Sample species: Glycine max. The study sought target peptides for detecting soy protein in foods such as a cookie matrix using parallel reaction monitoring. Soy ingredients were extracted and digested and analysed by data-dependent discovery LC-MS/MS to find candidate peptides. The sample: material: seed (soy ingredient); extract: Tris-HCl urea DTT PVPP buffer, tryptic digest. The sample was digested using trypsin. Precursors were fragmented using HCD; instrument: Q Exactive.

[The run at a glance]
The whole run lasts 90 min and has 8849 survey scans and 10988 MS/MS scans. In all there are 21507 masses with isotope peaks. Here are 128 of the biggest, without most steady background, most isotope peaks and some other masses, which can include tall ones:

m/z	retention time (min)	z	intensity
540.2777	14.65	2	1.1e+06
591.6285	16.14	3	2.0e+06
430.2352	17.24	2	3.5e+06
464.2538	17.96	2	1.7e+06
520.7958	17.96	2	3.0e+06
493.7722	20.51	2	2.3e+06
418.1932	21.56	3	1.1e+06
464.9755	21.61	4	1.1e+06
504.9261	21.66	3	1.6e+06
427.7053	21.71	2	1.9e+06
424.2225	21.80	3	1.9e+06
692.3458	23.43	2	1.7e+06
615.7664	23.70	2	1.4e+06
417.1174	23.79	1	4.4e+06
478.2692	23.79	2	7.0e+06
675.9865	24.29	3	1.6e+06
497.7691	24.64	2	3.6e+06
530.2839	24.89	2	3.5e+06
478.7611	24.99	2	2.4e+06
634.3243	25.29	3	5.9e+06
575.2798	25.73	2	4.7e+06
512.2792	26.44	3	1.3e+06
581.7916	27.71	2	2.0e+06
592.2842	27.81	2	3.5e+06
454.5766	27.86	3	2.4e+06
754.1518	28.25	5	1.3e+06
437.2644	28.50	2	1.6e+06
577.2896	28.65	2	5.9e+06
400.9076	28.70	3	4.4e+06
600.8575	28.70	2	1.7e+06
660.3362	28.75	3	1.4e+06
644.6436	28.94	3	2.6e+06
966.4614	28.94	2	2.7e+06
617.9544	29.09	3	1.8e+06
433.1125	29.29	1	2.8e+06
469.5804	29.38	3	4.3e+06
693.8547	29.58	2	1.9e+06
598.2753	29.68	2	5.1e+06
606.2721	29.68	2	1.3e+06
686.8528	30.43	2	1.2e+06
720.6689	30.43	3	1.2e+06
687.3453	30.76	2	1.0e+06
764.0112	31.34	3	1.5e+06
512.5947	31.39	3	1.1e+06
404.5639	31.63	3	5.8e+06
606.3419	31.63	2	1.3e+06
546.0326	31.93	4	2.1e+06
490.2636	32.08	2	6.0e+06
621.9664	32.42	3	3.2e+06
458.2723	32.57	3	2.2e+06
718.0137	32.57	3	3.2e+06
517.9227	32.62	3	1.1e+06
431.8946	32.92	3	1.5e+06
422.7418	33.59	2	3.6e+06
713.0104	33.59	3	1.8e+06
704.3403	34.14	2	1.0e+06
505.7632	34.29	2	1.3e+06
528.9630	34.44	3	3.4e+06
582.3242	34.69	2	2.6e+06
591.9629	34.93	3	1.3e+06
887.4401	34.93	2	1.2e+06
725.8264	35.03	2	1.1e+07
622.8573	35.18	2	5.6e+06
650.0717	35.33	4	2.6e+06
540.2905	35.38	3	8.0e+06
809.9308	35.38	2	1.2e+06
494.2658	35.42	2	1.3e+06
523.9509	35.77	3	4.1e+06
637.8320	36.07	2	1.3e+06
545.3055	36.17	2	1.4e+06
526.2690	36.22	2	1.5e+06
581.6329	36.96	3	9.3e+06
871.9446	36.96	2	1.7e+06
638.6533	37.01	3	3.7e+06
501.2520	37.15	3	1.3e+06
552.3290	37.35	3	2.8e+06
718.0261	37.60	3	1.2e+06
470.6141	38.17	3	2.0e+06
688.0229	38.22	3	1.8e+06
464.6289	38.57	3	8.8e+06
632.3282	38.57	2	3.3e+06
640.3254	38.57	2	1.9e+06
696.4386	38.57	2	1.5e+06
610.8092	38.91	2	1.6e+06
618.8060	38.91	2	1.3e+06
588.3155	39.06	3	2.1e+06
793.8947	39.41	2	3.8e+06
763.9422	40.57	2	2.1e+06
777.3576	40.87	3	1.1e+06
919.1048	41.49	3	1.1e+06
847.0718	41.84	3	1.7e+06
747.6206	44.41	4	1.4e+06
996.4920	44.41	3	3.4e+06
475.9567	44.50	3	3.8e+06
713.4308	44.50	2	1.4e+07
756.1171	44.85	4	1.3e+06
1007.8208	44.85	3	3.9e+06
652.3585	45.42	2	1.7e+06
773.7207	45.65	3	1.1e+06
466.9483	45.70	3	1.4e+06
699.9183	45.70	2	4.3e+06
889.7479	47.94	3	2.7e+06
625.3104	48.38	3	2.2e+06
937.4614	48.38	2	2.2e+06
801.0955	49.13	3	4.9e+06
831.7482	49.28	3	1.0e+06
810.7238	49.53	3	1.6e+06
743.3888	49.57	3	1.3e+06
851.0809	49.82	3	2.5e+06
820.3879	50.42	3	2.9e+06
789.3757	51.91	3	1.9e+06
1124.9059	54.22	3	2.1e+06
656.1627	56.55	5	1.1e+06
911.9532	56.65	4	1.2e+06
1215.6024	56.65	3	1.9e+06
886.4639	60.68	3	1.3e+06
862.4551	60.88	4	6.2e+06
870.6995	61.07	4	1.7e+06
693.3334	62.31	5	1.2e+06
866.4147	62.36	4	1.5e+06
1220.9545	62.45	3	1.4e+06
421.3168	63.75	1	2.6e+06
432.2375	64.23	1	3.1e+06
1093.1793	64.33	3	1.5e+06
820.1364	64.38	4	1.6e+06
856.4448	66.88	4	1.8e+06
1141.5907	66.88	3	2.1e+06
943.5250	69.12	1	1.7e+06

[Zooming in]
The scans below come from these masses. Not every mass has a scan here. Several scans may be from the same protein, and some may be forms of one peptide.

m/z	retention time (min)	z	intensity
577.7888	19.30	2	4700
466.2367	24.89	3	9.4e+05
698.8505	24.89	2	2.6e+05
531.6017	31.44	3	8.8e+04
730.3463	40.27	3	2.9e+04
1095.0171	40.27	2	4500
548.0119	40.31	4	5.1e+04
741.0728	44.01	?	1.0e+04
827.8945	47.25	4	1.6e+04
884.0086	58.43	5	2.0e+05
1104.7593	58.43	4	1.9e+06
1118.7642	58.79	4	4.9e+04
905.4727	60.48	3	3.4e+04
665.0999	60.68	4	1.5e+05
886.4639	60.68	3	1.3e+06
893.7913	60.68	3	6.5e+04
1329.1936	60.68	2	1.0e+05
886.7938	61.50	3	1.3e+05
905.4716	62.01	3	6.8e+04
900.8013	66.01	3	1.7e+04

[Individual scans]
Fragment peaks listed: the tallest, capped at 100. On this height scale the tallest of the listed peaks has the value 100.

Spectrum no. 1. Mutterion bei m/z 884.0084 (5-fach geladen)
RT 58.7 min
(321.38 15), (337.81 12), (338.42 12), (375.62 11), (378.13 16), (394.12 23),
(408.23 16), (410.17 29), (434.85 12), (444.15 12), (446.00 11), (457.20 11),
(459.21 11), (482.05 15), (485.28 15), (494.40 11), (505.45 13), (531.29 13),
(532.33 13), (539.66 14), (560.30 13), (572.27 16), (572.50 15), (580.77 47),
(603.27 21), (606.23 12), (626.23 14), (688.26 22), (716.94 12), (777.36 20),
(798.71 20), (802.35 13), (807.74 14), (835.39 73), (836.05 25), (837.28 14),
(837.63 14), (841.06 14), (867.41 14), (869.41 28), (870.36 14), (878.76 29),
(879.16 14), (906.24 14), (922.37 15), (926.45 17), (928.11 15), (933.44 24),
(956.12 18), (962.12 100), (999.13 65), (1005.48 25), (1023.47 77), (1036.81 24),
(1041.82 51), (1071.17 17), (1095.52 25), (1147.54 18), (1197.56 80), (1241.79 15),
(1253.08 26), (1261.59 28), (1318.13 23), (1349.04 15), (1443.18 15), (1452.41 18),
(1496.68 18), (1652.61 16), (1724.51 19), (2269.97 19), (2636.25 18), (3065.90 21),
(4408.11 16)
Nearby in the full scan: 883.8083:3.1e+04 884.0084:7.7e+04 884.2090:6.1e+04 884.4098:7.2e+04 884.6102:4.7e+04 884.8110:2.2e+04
Peak labels:
| m/z | ion |
|---|---|
| 531.29 | y4 |
| 1023.47 | y8 |
| 580.77 | y9++ |
| 869.41 | y14++ |
| 1095.52 | y18++ |
| 1197.56 | y20++ |
| 798.71 | y20+++ |
| 1261.59 | y21++ |
| 1318.13 | y22++ |
| 933.44 | y23+++ |
| 1443.18 | y24++ |
| 394.12 | b3 |
| 688.26 | b5 |
| 1005.48 | y8-H2O |
| 572.27 | y9-NH3++ |
| 1253.08 | y21-NH3++ |
| 870.36 | b7-H2O |
| 378.13 | int DDF |
| 408.23 | int FFL |
| 410.17 | int DFF |
Likeliest peptide: YDDFFLSSTQAQQSYLQGFSHN[+0.9840]ILETSFHSEFEEINR (prob. 0.55)
From: Beta-conglycinin beta subunit 2 (CG-4, F7J077), if the peptide is right

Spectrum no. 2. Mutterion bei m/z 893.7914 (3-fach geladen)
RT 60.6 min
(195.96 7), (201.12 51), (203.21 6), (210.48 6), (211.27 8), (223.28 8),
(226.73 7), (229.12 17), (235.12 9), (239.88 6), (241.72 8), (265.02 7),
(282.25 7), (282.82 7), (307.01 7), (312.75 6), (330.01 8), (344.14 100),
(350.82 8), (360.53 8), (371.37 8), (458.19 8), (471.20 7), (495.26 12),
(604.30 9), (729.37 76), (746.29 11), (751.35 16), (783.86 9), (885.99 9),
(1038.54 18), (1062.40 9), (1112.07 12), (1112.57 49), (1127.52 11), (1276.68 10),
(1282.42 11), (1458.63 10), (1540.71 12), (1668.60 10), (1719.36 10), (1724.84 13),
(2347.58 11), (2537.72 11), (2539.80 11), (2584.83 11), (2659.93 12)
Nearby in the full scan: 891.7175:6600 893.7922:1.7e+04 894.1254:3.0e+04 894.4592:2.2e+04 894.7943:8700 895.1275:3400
Peak labels:
| m/z | ion |
|---|---|
| 495.26 | y4 |
| 729.37 | y6 |
| 1038.54 | y19++ |
| 1112.07 | y20++ |
| 229.12 | b2 |
| 344.14 | b3 |
| 604.30 | b5 |
| 1127.52 | b10 |
| 1540.71 | b14 |
| 1724.84 | b16 |
| 201.12 | a2 |
| 235.12 | int PH |
Likeliest peptide: DLDIFLSSVDINEGALLLPHFNSK with a sodium ion in place of a proton (+21.982 Da); the site is not settled (prob. 0.40)
From: Beta-conglycinin beta subunit 2 (CG-4, F7J077), if the peptide is right

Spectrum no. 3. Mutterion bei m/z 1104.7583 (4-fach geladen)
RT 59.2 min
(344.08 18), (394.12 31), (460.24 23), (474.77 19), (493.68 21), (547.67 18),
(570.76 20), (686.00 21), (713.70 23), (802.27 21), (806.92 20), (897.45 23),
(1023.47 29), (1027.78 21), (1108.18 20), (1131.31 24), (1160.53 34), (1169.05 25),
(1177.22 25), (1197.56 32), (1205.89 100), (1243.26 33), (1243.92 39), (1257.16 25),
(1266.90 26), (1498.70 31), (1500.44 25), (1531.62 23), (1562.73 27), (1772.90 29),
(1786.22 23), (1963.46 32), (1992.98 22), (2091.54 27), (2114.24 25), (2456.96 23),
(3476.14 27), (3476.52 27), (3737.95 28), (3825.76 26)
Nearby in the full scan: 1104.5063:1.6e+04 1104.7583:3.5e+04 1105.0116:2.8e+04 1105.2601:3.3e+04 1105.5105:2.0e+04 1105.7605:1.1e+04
Peak labels:
| m/z | ion |
|---|---|
| 1023.47 | y8 |
| 1160.53 | y9 |
| 1169.05 | y19++ |
| 1197.56 | y20++ |
| 1205.89 | y31+++ |
| 394.12 | b3 |
| 1498.70 | y25-NH3++ |
| 1562.73 | y26-NH3++ |
Likeliest peptide: YDDFFLSSTQAQQSYLQGFSHN[+0.9840]ILETSFHSEFEEINR (prob. 0.30); or YDDFFLSSTQAQQSYLQGFSHNILETSFHSEFEEINR at M+1 (prob. 0.25)
Deamidation and a 13C precursor both add about 1 Da.
From: Beta-conglycinin beta subunit 2 (CG-4, F7J077), if the peptide is right

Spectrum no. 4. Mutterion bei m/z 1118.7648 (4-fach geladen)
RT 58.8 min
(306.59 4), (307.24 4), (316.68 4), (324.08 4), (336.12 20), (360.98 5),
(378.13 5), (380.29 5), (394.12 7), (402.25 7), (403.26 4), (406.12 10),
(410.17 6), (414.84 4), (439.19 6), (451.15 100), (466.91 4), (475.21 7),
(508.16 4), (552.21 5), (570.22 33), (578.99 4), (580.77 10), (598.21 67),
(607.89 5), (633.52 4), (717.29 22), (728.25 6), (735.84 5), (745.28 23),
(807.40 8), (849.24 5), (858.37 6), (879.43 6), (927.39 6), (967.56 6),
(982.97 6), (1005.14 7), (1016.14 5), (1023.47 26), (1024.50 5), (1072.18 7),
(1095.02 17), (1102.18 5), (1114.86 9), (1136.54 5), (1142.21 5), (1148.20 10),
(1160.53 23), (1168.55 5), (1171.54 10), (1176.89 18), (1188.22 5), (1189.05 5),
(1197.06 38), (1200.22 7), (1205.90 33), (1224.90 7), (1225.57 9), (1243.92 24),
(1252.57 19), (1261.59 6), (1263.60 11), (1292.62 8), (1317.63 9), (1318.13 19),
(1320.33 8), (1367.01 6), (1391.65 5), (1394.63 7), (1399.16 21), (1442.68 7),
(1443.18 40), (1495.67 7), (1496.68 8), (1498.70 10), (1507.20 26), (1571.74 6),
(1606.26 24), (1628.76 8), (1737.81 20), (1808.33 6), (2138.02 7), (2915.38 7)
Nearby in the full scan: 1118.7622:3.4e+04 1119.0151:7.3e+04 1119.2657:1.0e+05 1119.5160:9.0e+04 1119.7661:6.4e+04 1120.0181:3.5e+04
Peak labels:
| m/z | ion |
|---|---|
| 402.25 | y3 |
| 807.40 | y6 |
| 1023.47 | y8 |
| 1160.53 | y9 |
| 580.77 | y9++ |
| 1394.63 | y11 |
| 1495.67 | y12 |
| 1737.81 | y14 |
| 982.97 | y16++ |
| 1095.02 | y18++ |
| 1168.55 | y19++ |
| 1197.06 | y20++ |
| 1317.63 | y22++ |
| 1399.16 | y23++ |
| 1442.68 | y24++ |
| 1606.26 | y27++ |
| 336.12 | b2 |
| 451.15 | b3 |
| 598.21 | b4 |
| 745.28 | b5 |
| 858.37 | b6 |
| 1252.57 | y21-NH3++ |
| 927.39 | b7-H2O |
| 570.22 | a4 |
| 717.29 | a5 |
| 378.13 | int DDF |
| 410.17 | int DFF |
| 1318.13 | y22++ M+1 |
| 1496.68 | y12 M+1 |
Likeliest peptide: [+57.0215]-YDDFFLSSTQAQQSYLQGFSHNILETSFHSEFEEINR (prob. 0.75)
From: Beta-conglycinin beta subunit 2 (CG-4, F7J077), if the peptide is right

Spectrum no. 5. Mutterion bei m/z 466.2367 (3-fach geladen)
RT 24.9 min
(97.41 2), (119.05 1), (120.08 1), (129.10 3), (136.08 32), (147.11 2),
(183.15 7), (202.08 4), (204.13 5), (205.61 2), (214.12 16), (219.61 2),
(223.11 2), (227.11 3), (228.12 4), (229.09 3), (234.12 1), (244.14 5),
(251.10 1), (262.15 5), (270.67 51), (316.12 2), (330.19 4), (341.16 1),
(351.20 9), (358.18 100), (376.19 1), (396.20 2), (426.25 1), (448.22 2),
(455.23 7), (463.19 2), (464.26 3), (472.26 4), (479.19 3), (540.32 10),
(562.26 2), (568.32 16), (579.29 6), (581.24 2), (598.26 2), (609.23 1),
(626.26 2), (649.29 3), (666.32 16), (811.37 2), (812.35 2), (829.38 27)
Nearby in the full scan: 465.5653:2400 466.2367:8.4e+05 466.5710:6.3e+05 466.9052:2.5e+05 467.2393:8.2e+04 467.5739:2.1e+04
Peak labels:
| m/z | ion |
|---|---|
| 147.11 | y1 |
| 204.13 | y2 |
| 351.20 | y3 |
| 579.29 | y5 |
| 666.32 | y6 |
| 829.38 | y7 |
| 244.14 | b2 |
| 358.18 | b3 |
| 455.23 | b4 |
| 228.12 | b4++ |
| 568.32 | b5 |
| 129.10 | y1-H2O |
| 448.22 | y4-NH3 |
| 562.26 | y5-NH3 |
| 649.29 | y6-NH3 |
| 811.37 | y7-H2O |
| 812.35 | y7-NH3 |
| 227.11 | b2-NH3 |
| 341.16 | b3-NH3 |
| 219.61 | b4-NH3++ |
| 330.19 | a3 |
| 540.32 | a5 |
| 202.08 | int SN |
| 223.11 | int YS-CO |
| 229.09 | int NN |
| 251.10 | int YS |
| 316.12 | int SNN |
| 463.19 | int SNNF |
| 479.19 | int YSNN |
| 120.08 | immonium F |
| 136.08 | immonium Y |
Likeliest peptide: SRNPIYSNNFGK (prob. 0.99)
From: Beta-conglycinin beta subunit 2 (CG-4, F7J077)

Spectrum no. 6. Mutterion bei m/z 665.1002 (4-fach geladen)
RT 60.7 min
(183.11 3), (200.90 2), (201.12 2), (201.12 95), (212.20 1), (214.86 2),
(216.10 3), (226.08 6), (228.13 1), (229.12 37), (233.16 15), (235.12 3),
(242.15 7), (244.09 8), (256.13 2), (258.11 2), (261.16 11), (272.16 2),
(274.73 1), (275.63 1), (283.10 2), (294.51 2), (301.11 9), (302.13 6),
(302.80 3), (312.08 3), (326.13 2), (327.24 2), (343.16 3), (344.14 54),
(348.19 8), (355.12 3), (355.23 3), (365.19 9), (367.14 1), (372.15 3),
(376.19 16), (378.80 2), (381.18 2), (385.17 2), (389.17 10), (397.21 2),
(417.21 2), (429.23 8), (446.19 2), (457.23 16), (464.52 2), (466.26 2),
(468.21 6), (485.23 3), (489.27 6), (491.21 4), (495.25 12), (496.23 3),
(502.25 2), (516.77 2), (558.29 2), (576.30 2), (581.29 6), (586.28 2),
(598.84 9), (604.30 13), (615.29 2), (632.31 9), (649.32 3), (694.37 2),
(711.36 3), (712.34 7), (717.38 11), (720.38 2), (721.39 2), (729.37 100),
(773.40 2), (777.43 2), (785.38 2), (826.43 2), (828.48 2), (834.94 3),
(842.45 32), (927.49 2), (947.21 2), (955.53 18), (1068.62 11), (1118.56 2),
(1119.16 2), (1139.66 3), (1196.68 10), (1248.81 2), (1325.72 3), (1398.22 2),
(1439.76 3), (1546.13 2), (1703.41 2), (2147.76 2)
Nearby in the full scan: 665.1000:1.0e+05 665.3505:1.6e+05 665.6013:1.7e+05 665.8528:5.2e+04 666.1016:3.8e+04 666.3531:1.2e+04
Peak labels:
| m/z | ion |
|---|---|
| 348.19 | y3 |
| 495.25 | y4 |
| 632.31 | y5 |
| 729.37 | y6 |
| 365.19 | y6++ |
| 842.45 | y7 |
| 955.53 | y8 |
| 1068.62 | y9 |
| 1139.66 | y10 |
| 1196.68 | y11 |
| 598.84 | y11++ |
| 1325.72 | y12 |
| 1439.76 | y13 |
| 720.38 | y13++ |
| 927.49 | y17++ |
| 229.12 | b2 |
| 344.14 | b3 |
| 457.23 | b4 |
| 604.30 | b5 |
| 717.38 | b6 |
| 615.29 | y5-NH3 |
| 711.36 | y6-H2O |
| 712.34 | y6-NH3 |
| 326.13 | b3-H2O |
| 586.28 | b5-H2O |
| 201.12 | a2 |
| 429.23 | a4 |
| 576.30 | a5 |
| 216.10 | int NE-CO |
| 226.08 | int NE-H2O |
| 228.13 | int IN |
| 233.16 | int IF-CO |
| 235.12 | int PH |
| 242.15 | int GAL |
| 244.09 | int NE |
| 258.11 | int EGA |
| 261.16 | int IF |
| 283.10 | int NEG-H2O |
| 301.11 | int NEG |
| 302.13 | int SVD |
| 343.16 | int DIN |
| 355.23 | int GALL |
| 372.15 | int NEGA |
| 376.19 | int DIF |
| 389.17 | int SSVD |
| 489.27 | int LDIF |
| 496.23 | int PHFN |
Likeliest peptide: DLDIFLSSVDINEGALLLPHFNSK (prob. 0.99)
From: Beta-conglycinin beta subunit 2 (CG-4, F7J077)

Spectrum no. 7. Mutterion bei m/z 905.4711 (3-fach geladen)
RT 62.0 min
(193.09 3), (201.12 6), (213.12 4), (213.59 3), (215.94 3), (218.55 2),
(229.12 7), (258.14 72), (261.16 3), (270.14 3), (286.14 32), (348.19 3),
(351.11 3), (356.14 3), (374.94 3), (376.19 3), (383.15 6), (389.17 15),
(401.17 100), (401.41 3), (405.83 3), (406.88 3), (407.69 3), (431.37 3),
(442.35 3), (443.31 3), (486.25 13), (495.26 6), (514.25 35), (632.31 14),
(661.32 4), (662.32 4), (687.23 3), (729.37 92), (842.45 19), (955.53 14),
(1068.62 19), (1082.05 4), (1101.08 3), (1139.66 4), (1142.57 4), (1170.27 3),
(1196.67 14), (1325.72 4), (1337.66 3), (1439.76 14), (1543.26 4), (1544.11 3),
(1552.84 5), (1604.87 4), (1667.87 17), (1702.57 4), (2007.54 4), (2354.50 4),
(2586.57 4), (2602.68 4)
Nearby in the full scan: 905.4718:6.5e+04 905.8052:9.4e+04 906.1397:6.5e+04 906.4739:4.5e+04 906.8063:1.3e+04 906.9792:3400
Against scan 6, this peptide measures about 57.02 Da heavier. Recurring here: scan 6's y6, y7, y8, y9, y10, y11, y12 and y13. Shifted by that mass: that scan's b2 to 286.14, b3 to 401.17, b4 to 514.25, b5 to 661.32.
Peak labels:
| m/z | ion |
|---|---|
| 348.19 | y3 |
| 495.26 | y4 |
| 632.31 | y5 |
| 729.37 | y6 |
| 842.45 | y7 |
| 955.53 | y8 |
| 1068.62 | y9 |
| 1139.66 | y10 |
| 1196.67 | y11 |
| 1325.72 | y12 |
| 1439.76 | y13 |
| 1552.84 | y14 |
| 1667.87 | y15 |
| 1101.08 | y20++ |
| 286.14 | b2 |
| 401.17 | b3 |
| 514.25 | b4 |
| 661.32 | b5 |
| 383.15 | b3-H2O |
| 258.14 | a2 |
| 486.25 | a4 |
| 201.12 | int LS |
| 229.12 | int LD |
| 261.16 | int IF |
| 376.19 | int DIF |
| 389.17 | int SSVD |
Likeliest peptide: [+57.0215]-DLDIFLSSVDINEGALLLPHFNSK (prob. 0.70)
From: Beta-conglycinin beta subunit 2 (CG-4, F7J077), if the peptide is right

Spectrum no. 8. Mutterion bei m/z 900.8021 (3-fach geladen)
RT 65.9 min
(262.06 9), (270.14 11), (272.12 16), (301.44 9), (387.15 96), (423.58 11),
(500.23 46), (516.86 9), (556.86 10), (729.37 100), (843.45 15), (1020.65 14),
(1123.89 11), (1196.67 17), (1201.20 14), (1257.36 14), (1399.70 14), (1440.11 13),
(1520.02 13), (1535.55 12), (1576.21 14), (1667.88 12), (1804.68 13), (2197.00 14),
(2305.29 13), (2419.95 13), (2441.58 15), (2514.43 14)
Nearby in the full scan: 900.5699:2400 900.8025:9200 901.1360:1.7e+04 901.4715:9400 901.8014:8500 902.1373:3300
Peak labels:
| m/z | ion |
|---|---|
| 729.37 | y6 |
| 1196.67 | y11 |
| 1667.88 | y15 |
| 272.12 | b2 |
| 387.15 | b3 |
| 500.23 | b4 |
Likeliest peptide: [+43.0058]-DLDIFLSSVDINEGALLLPHFNSK (prob. 0.40)
From: Beta-conglycinin beta subunit 2 (CG-4, F7J077), if the peptide is right

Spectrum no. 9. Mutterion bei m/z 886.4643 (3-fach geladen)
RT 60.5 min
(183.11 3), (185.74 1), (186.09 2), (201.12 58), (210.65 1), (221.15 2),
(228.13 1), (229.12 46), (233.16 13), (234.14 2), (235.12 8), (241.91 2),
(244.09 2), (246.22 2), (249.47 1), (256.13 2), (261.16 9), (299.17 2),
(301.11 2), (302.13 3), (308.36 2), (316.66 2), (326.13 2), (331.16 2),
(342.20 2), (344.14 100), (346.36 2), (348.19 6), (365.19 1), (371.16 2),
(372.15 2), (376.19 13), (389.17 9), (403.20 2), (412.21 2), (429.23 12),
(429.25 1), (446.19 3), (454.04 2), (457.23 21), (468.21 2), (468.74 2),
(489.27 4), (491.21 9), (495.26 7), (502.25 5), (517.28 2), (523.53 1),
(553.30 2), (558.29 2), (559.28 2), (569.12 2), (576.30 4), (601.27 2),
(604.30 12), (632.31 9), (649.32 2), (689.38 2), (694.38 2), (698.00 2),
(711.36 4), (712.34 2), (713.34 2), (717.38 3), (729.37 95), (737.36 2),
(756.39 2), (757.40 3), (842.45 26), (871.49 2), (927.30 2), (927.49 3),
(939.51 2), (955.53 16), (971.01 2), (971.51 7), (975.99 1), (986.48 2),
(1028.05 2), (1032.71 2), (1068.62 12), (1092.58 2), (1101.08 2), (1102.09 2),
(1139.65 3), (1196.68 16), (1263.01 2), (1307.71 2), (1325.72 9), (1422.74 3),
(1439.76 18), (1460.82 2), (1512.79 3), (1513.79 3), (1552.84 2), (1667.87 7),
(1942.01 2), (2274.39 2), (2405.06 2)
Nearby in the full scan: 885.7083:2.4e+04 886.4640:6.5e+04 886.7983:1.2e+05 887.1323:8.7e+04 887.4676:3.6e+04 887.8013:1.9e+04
Same neutral mass as scan 6, in a different charge state and at about the same time. Recurring here: scan 6's y7, y8, y9, y10, y11, y12, y13 and y17++.
Peak labels:
| m/z | ion |
|---|---|
| 234.14 | y2 |
| 348.19 | y3 |
| 495.26 | y4 |
| 632.31 | y5 |
| 316.66 | y5++ |
| 729.37 | y6 |
| 365.19 | y6++ |
| 842.45 | y7 |
| 955.53 | y8 |
| 1068.62 | y9 |
| 1139.65 | y10 |
| 1196.68 | y11 |
| 1325.72 | y12 |
| 1439.76 | y13 |
| 1552.84 | y14 |
| 1667.87 | y15 |
| 927.49 | y17++ |
| 971.01 | y18++ |
| 1101.08 | y20++ |
| 229.12 | b2 |
| 344.14 | b3 |
| 457.23 | b4 |
| 604.30 | b5 |
| 717.38 | b6 |
| 331.16 | y3-NH3 |
| 711.36 | y6-H2O |
| 712.34 | y6-NH3 |
| 1307.71 | y12-H2O |
| 1422.74 | y13-NH3 |
| 326.13 | b3-H2O |
| 201.12 | a2 |
| 429.23 | a4 |
| 576.30 | a5 |
| 689.38 | a6 |
| 228.13 | int IN |
| 233.16 | int IF-CO |
| 235.12 | int PH |
| 244.09 | int NE |
| 261.16 | int IF |
| 301.11 | int NEG |
| 302.13 | int SVD |
| 342.20 | int LDI |
| 372.15 | int NEGA |
| 376.19 | int DIF |
| 389.17 | int SSVD |
| 489.27 | int LDIF |
Likeliest peptide: DLDIFLSSVDINEGALLLPHFNSK (prob. 0.99)
From: Beta-conglycinin beta subunit 2 (CG-4, F7J077)

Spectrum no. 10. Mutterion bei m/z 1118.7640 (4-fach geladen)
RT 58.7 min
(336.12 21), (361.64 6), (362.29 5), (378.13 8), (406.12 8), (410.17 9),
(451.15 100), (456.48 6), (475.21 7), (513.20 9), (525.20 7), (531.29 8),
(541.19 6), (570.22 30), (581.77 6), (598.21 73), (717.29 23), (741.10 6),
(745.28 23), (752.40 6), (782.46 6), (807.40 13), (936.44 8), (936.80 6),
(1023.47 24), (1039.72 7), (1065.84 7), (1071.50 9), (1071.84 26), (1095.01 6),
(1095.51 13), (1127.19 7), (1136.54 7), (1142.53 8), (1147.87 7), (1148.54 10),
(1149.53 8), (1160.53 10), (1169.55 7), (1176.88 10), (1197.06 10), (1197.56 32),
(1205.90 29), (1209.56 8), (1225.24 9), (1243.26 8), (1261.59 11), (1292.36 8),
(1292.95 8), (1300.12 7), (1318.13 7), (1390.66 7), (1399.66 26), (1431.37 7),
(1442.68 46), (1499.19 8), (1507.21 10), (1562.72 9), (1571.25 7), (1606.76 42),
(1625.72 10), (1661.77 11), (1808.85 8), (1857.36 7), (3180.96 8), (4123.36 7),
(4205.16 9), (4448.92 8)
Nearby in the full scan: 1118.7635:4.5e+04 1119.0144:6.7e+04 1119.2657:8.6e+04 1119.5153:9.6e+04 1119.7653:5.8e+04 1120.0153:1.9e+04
Peak labels:
| m/z | ion |
|---|---|
| 531.29 | y4 |
| 807.40 | y6 |
| 936.44 | y7 |
| 1023.47 | y8 |
| 1160.53 | y9 |
| 1095.01 | y18++ |
| 1197.06 | y20++ |
| 1442.68 | y24++ |
| 1243.26 | y32+++ |
| 336.12 | b2 |
| 451.15 | b3 |
| 598.21 | b4 |
| 745.28 | b5 |
| 1390.66 | y23-NH3++ |
| 1661.77 | y28-NH3++ |
| 570.22 | a4 |
| 717.29 | a5 |
| 378.13 | int DDF |
| 410.17 | int DFF |
| 525.20 | int DDFF |
| 1095.51 | y18++ M+1 |
Likeliest peptide: [+57.0215]-YDDFFLSSTQAQQSYLQGFSHNILETSFHSEFEEINR (prob. 0.40)
From: Beta-conglycinin beta subunit 2 (CG-4, F7J077), if the peptide is right

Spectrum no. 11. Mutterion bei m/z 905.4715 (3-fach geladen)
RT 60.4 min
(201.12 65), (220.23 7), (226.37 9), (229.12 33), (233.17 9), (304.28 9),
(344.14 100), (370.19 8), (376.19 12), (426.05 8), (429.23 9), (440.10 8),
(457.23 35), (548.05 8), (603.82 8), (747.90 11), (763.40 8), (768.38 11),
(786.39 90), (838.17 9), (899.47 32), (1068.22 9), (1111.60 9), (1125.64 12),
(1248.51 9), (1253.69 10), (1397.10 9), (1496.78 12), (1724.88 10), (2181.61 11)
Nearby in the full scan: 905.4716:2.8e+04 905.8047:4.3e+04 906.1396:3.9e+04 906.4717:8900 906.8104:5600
Peak labels:
| m/z | ion |
|---|---|
| 786.39 | y6 |
| 899.47 | y7 |
| 1125.64 | y9 |
| 1253.69 | y11 |
| 1496.78 | y13 |
| 1724.88 | y15 |
| 229.12 | b2 |
| 344.14 | b3 |
| 457.23 | b4 |
| 768.38 | y6-H2O |
| 201.12 | a2 |
| 429.23 | a4 |
| 376.19 | int DIF |
Likeliest peptide: DLDIFLSSVDINEGALLLPH[+57.0215]FNSK (prob. 0.35)
From: Beta-conglycinin beta subunit 2 (CG-4, F7J077), if the peptide is right

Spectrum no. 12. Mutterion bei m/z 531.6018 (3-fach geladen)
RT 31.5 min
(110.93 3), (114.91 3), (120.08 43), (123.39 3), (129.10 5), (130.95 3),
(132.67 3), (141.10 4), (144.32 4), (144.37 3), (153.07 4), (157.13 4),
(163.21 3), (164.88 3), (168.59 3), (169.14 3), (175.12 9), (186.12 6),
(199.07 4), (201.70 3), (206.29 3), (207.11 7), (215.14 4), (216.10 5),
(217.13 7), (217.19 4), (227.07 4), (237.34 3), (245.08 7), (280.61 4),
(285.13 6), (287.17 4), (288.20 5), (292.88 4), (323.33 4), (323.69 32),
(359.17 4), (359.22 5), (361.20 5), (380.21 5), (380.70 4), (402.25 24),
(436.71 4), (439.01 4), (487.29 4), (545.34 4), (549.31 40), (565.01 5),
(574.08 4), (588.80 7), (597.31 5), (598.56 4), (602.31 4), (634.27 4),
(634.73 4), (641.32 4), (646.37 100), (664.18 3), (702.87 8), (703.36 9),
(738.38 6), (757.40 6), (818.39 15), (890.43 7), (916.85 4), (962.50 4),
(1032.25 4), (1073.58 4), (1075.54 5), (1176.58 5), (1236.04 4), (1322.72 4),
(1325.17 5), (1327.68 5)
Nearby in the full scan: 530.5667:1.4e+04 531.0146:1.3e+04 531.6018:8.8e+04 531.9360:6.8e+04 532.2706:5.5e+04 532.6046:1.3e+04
Peak labels:
| m/z | ion |
|---|---|
| 175.12 | y1 |
| 288.20 | y2 |
| 402.25 | y3 |
| 549.31 | y4 |
| 646.37 | y5 |
| 323.69 | y5++ |
| 890.43 | y7 |
| 186.12 | b1 |
| 287.17 | b2 |
| 487.29 | b4 |
| 703.36 | b6 |
| 818.39 | b7 |
| 757.40 | y6-H2O |
| 215.14 | int TI |
| 227.07 | int ED-H2O |
| 245.08 | int ED |
| 359.17 | int PFN |
| 120.08 | immonium F |
Likeliest peptide: [+57.0215]-KTISSEDEPFNLR (prob. 0.50); or K[+57.0215]TISSEDEPFNLR (prob. 0.40)
The doubt is over which residue is modified.
From: Beta-conglycinin beta subunit 2 (CG-4, F7J077)

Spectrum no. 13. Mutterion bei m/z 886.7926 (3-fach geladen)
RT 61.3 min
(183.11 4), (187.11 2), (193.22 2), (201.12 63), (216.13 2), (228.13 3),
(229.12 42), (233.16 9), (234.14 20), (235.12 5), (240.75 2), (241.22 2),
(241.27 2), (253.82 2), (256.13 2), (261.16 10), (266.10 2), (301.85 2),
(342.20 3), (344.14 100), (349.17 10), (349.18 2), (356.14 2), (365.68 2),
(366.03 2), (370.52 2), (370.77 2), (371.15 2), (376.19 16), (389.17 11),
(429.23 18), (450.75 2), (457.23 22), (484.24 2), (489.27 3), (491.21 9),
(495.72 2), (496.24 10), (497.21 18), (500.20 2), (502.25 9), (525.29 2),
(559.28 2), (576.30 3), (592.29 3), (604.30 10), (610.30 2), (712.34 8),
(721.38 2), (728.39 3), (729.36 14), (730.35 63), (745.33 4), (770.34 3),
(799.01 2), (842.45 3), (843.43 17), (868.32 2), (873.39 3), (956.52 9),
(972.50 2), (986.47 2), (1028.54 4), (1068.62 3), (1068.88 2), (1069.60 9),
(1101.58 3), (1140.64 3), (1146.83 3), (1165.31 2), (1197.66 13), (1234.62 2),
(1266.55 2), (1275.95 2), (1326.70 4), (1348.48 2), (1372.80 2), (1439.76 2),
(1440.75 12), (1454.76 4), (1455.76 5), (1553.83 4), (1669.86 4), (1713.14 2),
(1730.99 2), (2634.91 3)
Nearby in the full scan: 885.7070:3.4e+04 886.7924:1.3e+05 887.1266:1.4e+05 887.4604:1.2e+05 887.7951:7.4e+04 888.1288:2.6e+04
Compared with scan 6, this peptide measures about 0.98 Da heavier. Shared peaks include scan 6's b2, b3, b4 and b5. Shifted by that mass, divided by the ion's charge: scan 6's y3 to 349.17, y4 to 496.24, y6 to 730.35, y6++ to 365.68, y7 to 843.43.
Peak labels:
| m/z | ion |
|---|---|
| 234.14 | y2 |
| 349.17 | y3 |
| 496.24 | y4 |
| 730.35 | y6 |
| 365.68 | y6++ |
| 843.43 | y7 |
| 956.52 | y8 |
| 1069.60 | y9 |
| 1140.64 | y10 |
| 1197.66 | y11 |
| 1326.70 | y12 |
| 1440.75 | y13 |
| 1553.83 | y14 |
| 1101.58 | y20++ |
| 229.12 | b2 |
| 344.14 | b3 |
| 457.23 | b4 |
| 604.30 | b5 |
| 216.13 | y2-H2O |
| 712.34 | y6-H2O |
| 972.50 | b9-H2O |
| 201.12 | a2 |
| 429.23 | a4 |
| 576.30 | a5 |
| 187.11 | int SV |
| 228.13 | int IN |
| 233.16 | int IF-CO |
| 235.12 | int PH |
| 261.16 | int IF |
| 342.20 | int LDI |
| 376.19 | int DIF |
| 389.17 | int SSVD |
| 489.27 | int LDIF |
| 497.21 | int PHFN[+0.9840] |
Likeliest peptide: DLDIFLSSVDINEGALLLPHFN[+0.9840]SK (prob. 0.99)
From: Beta-conglycinin beta subunit 2 (CG-4, F7J077)

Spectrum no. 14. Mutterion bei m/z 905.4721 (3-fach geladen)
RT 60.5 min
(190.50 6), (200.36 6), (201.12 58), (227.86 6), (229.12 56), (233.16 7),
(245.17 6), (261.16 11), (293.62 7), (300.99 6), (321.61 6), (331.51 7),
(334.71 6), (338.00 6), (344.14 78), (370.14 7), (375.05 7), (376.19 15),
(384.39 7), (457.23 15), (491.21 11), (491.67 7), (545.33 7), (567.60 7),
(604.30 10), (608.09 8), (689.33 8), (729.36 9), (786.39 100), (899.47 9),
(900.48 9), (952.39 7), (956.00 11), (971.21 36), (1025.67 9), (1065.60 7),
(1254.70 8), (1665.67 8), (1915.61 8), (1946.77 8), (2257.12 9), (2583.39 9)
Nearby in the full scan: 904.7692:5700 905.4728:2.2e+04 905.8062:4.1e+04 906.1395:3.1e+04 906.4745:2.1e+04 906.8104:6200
Peak labels:
| m/z | ion |
|---|---|
| 689.33 | y5 |
| 786.39 | y6 |
| 899.47 | y7 |
| 956.00 | y17++ |
| 229.12 | b2 |
| 344.14 | b3 |
| 457.23 | b4 |
| 604.30 | b5 |
| 201.12 | a2 |
| 233.16 | int IF-CO |
| 261.16 | int IF |
| 376.19 | int DIF |
| 900.48 | y7 M+1 |
Likeliest peptide: DLDIFLSSVDINEGALLLPH[+57.0215]FNSK (prob. 0.35)
From: Beta-conglycinin beta subunit 2 (CG-4, F7J077), if the peptide is right

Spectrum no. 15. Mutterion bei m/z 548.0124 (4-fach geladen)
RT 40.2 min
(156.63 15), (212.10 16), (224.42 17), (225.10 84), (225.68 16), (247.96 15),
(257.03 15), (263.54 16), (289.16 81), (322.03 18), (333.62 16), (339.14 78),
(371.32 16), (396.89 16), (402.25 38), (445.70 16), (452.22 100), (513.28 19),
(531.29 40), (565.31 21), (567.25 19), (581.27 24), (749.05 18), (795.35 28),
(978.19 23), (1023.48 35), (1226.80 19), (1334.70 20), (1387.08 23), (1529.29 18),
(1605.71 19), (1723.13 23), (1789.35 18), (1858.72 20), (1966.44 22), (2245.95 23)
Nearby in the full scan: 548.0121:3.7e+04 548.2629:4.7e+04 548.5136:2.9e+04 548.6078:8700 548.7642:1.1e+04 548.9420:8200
Peak labels:
| m/z | ion |
|---|---|
| 289.16 | y2 |
| 402.25 | y3 |
| 531.29 | y4 |
| 1023.48 | y8 |
| 225.10 | b2 |
| 339.14 | b3 |
| 452.22 | b4 |
| 565.31 | b5 |
| 513.28 | y4-H2O |
Likeliest peptide: SHNILETSFHSEFEEINR (prob. 0.90)
From: Beta-conglycinin beta subunit 2 (CG-4, F7J077)

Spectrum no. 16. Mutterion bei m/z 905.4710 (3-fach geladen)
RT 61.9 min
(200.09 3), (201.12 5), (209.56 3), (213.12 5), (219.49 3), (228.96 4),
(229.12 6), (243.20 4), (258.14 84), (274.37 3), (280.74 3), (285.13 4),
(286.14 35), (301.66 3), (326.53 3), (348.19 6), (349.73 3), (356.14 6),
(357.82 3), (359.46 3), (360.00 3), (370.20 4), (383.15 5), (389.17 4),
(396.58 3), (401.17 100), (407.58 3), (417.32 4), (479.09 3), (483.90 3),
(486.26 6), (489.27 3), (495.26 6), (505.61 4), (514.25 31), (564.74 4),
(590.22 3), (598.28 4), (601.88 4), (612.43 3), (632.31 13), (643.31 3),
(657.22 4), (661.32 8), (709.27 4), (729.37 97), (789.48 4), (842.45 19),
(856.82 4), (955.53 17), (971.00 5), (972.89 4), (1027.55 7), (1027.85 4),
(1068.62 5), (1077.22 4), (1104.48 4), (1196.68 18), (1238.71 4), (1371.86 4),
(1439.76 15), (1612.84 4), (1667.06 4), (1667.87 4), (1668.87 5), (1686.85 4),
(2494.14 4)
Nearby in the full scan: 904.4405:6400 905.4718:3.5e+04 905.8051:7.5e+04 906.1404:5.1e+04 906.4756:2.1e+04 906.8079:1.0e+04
Relative to scan 6, the neutral mass is about 57.02 Da heavier. The peaks in common include that scan's y4, y5, y6, y7, y8, y9, y11 and y13. Moved by the same mass: that scan's b2 to 286.14, b3 to 401.17, b4 to 514.25, b5 to 661.32.
Peak labels:
| m/z | ion |
|---|---|
| 348.19 | y3 |
| 495.26 | y4 |
| 632.31 | y5 |
| 729.37 | y6 |
| 842.45 | y7 |
| 955.53 | y8 |
| 1068.62 | y9 |
| 1196.68 | y11 |
| 1439.76 | y13 |
| 1667.87 | y15 |
| 971.00 | y18++ |
| 1027.55 | y19++ |
| 286.14 | b2 |
| 401.17 | b3 |
| 514.25 | b4 |
| 661.32 | b5 |
| 383.15 | b3-H2O |
| 643.31 | b5-H2O |
| 258.14 | a2 |
| 486.26 | a4 |
| 201.12 | int LS |
| 229.12 | int LD |
| 285.13 | int HF |
| 389.17 | int SSVD |
| 489.27 | int LDIF |
| 1668.87 | y15 M+1 |
Likeliest peptide: [+57.0215]-DLDIFLSSVDINEGALLLPHFNSK (prob. 0.60); or D[+57.0215]LDIFLSSVDINEGALLLPHFNSK (prob. 0.05)
The doubt is over which residue is modified.
From: Beta-conglycinin beta subunit 2 (CG-4, F7J077), if the peptide is right

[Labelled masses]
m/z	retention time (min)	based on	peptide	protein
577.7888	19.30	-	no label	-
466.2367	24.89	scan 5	SRNPIYSNNFGK	CG-4
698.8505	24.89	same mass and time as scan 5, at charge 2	SRNPIYSNNFGK	CG-4
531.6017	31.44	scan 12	[+57.0215]-KTISSEDEPFNLR (site uncertain)	CG-4
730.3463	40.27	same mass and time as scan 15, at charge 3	SHNILETSFHSEFEEINR	CG-4
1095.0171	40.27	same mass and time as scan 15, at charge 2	SHNILETSFHSEFEEINR	CG-4
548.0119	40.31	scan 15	SHNILETSFHSEFEEINR	CG-4
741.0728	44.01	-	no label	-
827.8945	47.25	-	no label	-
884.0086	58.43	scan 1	YDDFFLSSTQAQQSYLQGFSHN[+0.9840]ILETSFHSEFEEINR (uncertain)	CG-4, if the peptide is right
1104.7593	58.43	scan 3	YDDFFLSSTQAQQSYLQGFSHN[+0.9840]ILETSFHSEFEEINR (only a guess)	CG-4, if the peptide is right
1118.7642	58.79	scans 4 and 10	[+57.0215]-YDDFFLSSTQAQQSYLQGFSHNILETSFHSEFEEINR (uncertain)	CG-4, if the peptide is right
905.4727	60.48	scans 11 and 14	DLDIFLSSVDINEGALLLPH[+57.0215]FNSK (only a guess)	CG-4, if the peptide is right
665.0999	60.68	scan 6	DLDIFLSSVDINEGALLLPHFNSK	CG-4
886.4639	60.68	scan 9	DLDIFLSSVDINEGALLLPHFNSK	CG-4
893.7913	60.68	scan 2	DLDIFLSSVDINEGALLLPHFNSK and a sodium ion in place of a proton (+21.982 Da), position not fixed by the fragments (only a guess)	CG-4, if the peptide is right
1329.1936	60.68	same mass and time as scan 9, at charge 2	DLDIFLSSVDINEGALLLPHFNSK	CG-4
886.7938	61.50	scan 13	DLDIFLSSVDINEGALLLPHFN[+0.9840]SK	CG-4
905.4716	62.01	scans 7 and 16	[+57.0215]-DLDIFLSSVDINEGALLLPHFNSK (uncertain)	CG-4, if the peptide is right
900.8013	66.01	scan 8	[+43.0058]-DLDIFLSSVDINEGALLLPHFNSK (only a guess)	CG-4, if the peptide is right

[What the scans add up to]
- Scans 5, 6, 9, 12, 13 and 15: 4 peptides of Beta-conglycinin beta subunit 2 (CG-4, F7J077). These scans cover residues 177-194, 231-255 and 269-292 of its 439 residues. Scans 1, 2, 3, 4, 7, 8, 10, 11, 14 and 16 may belong here too.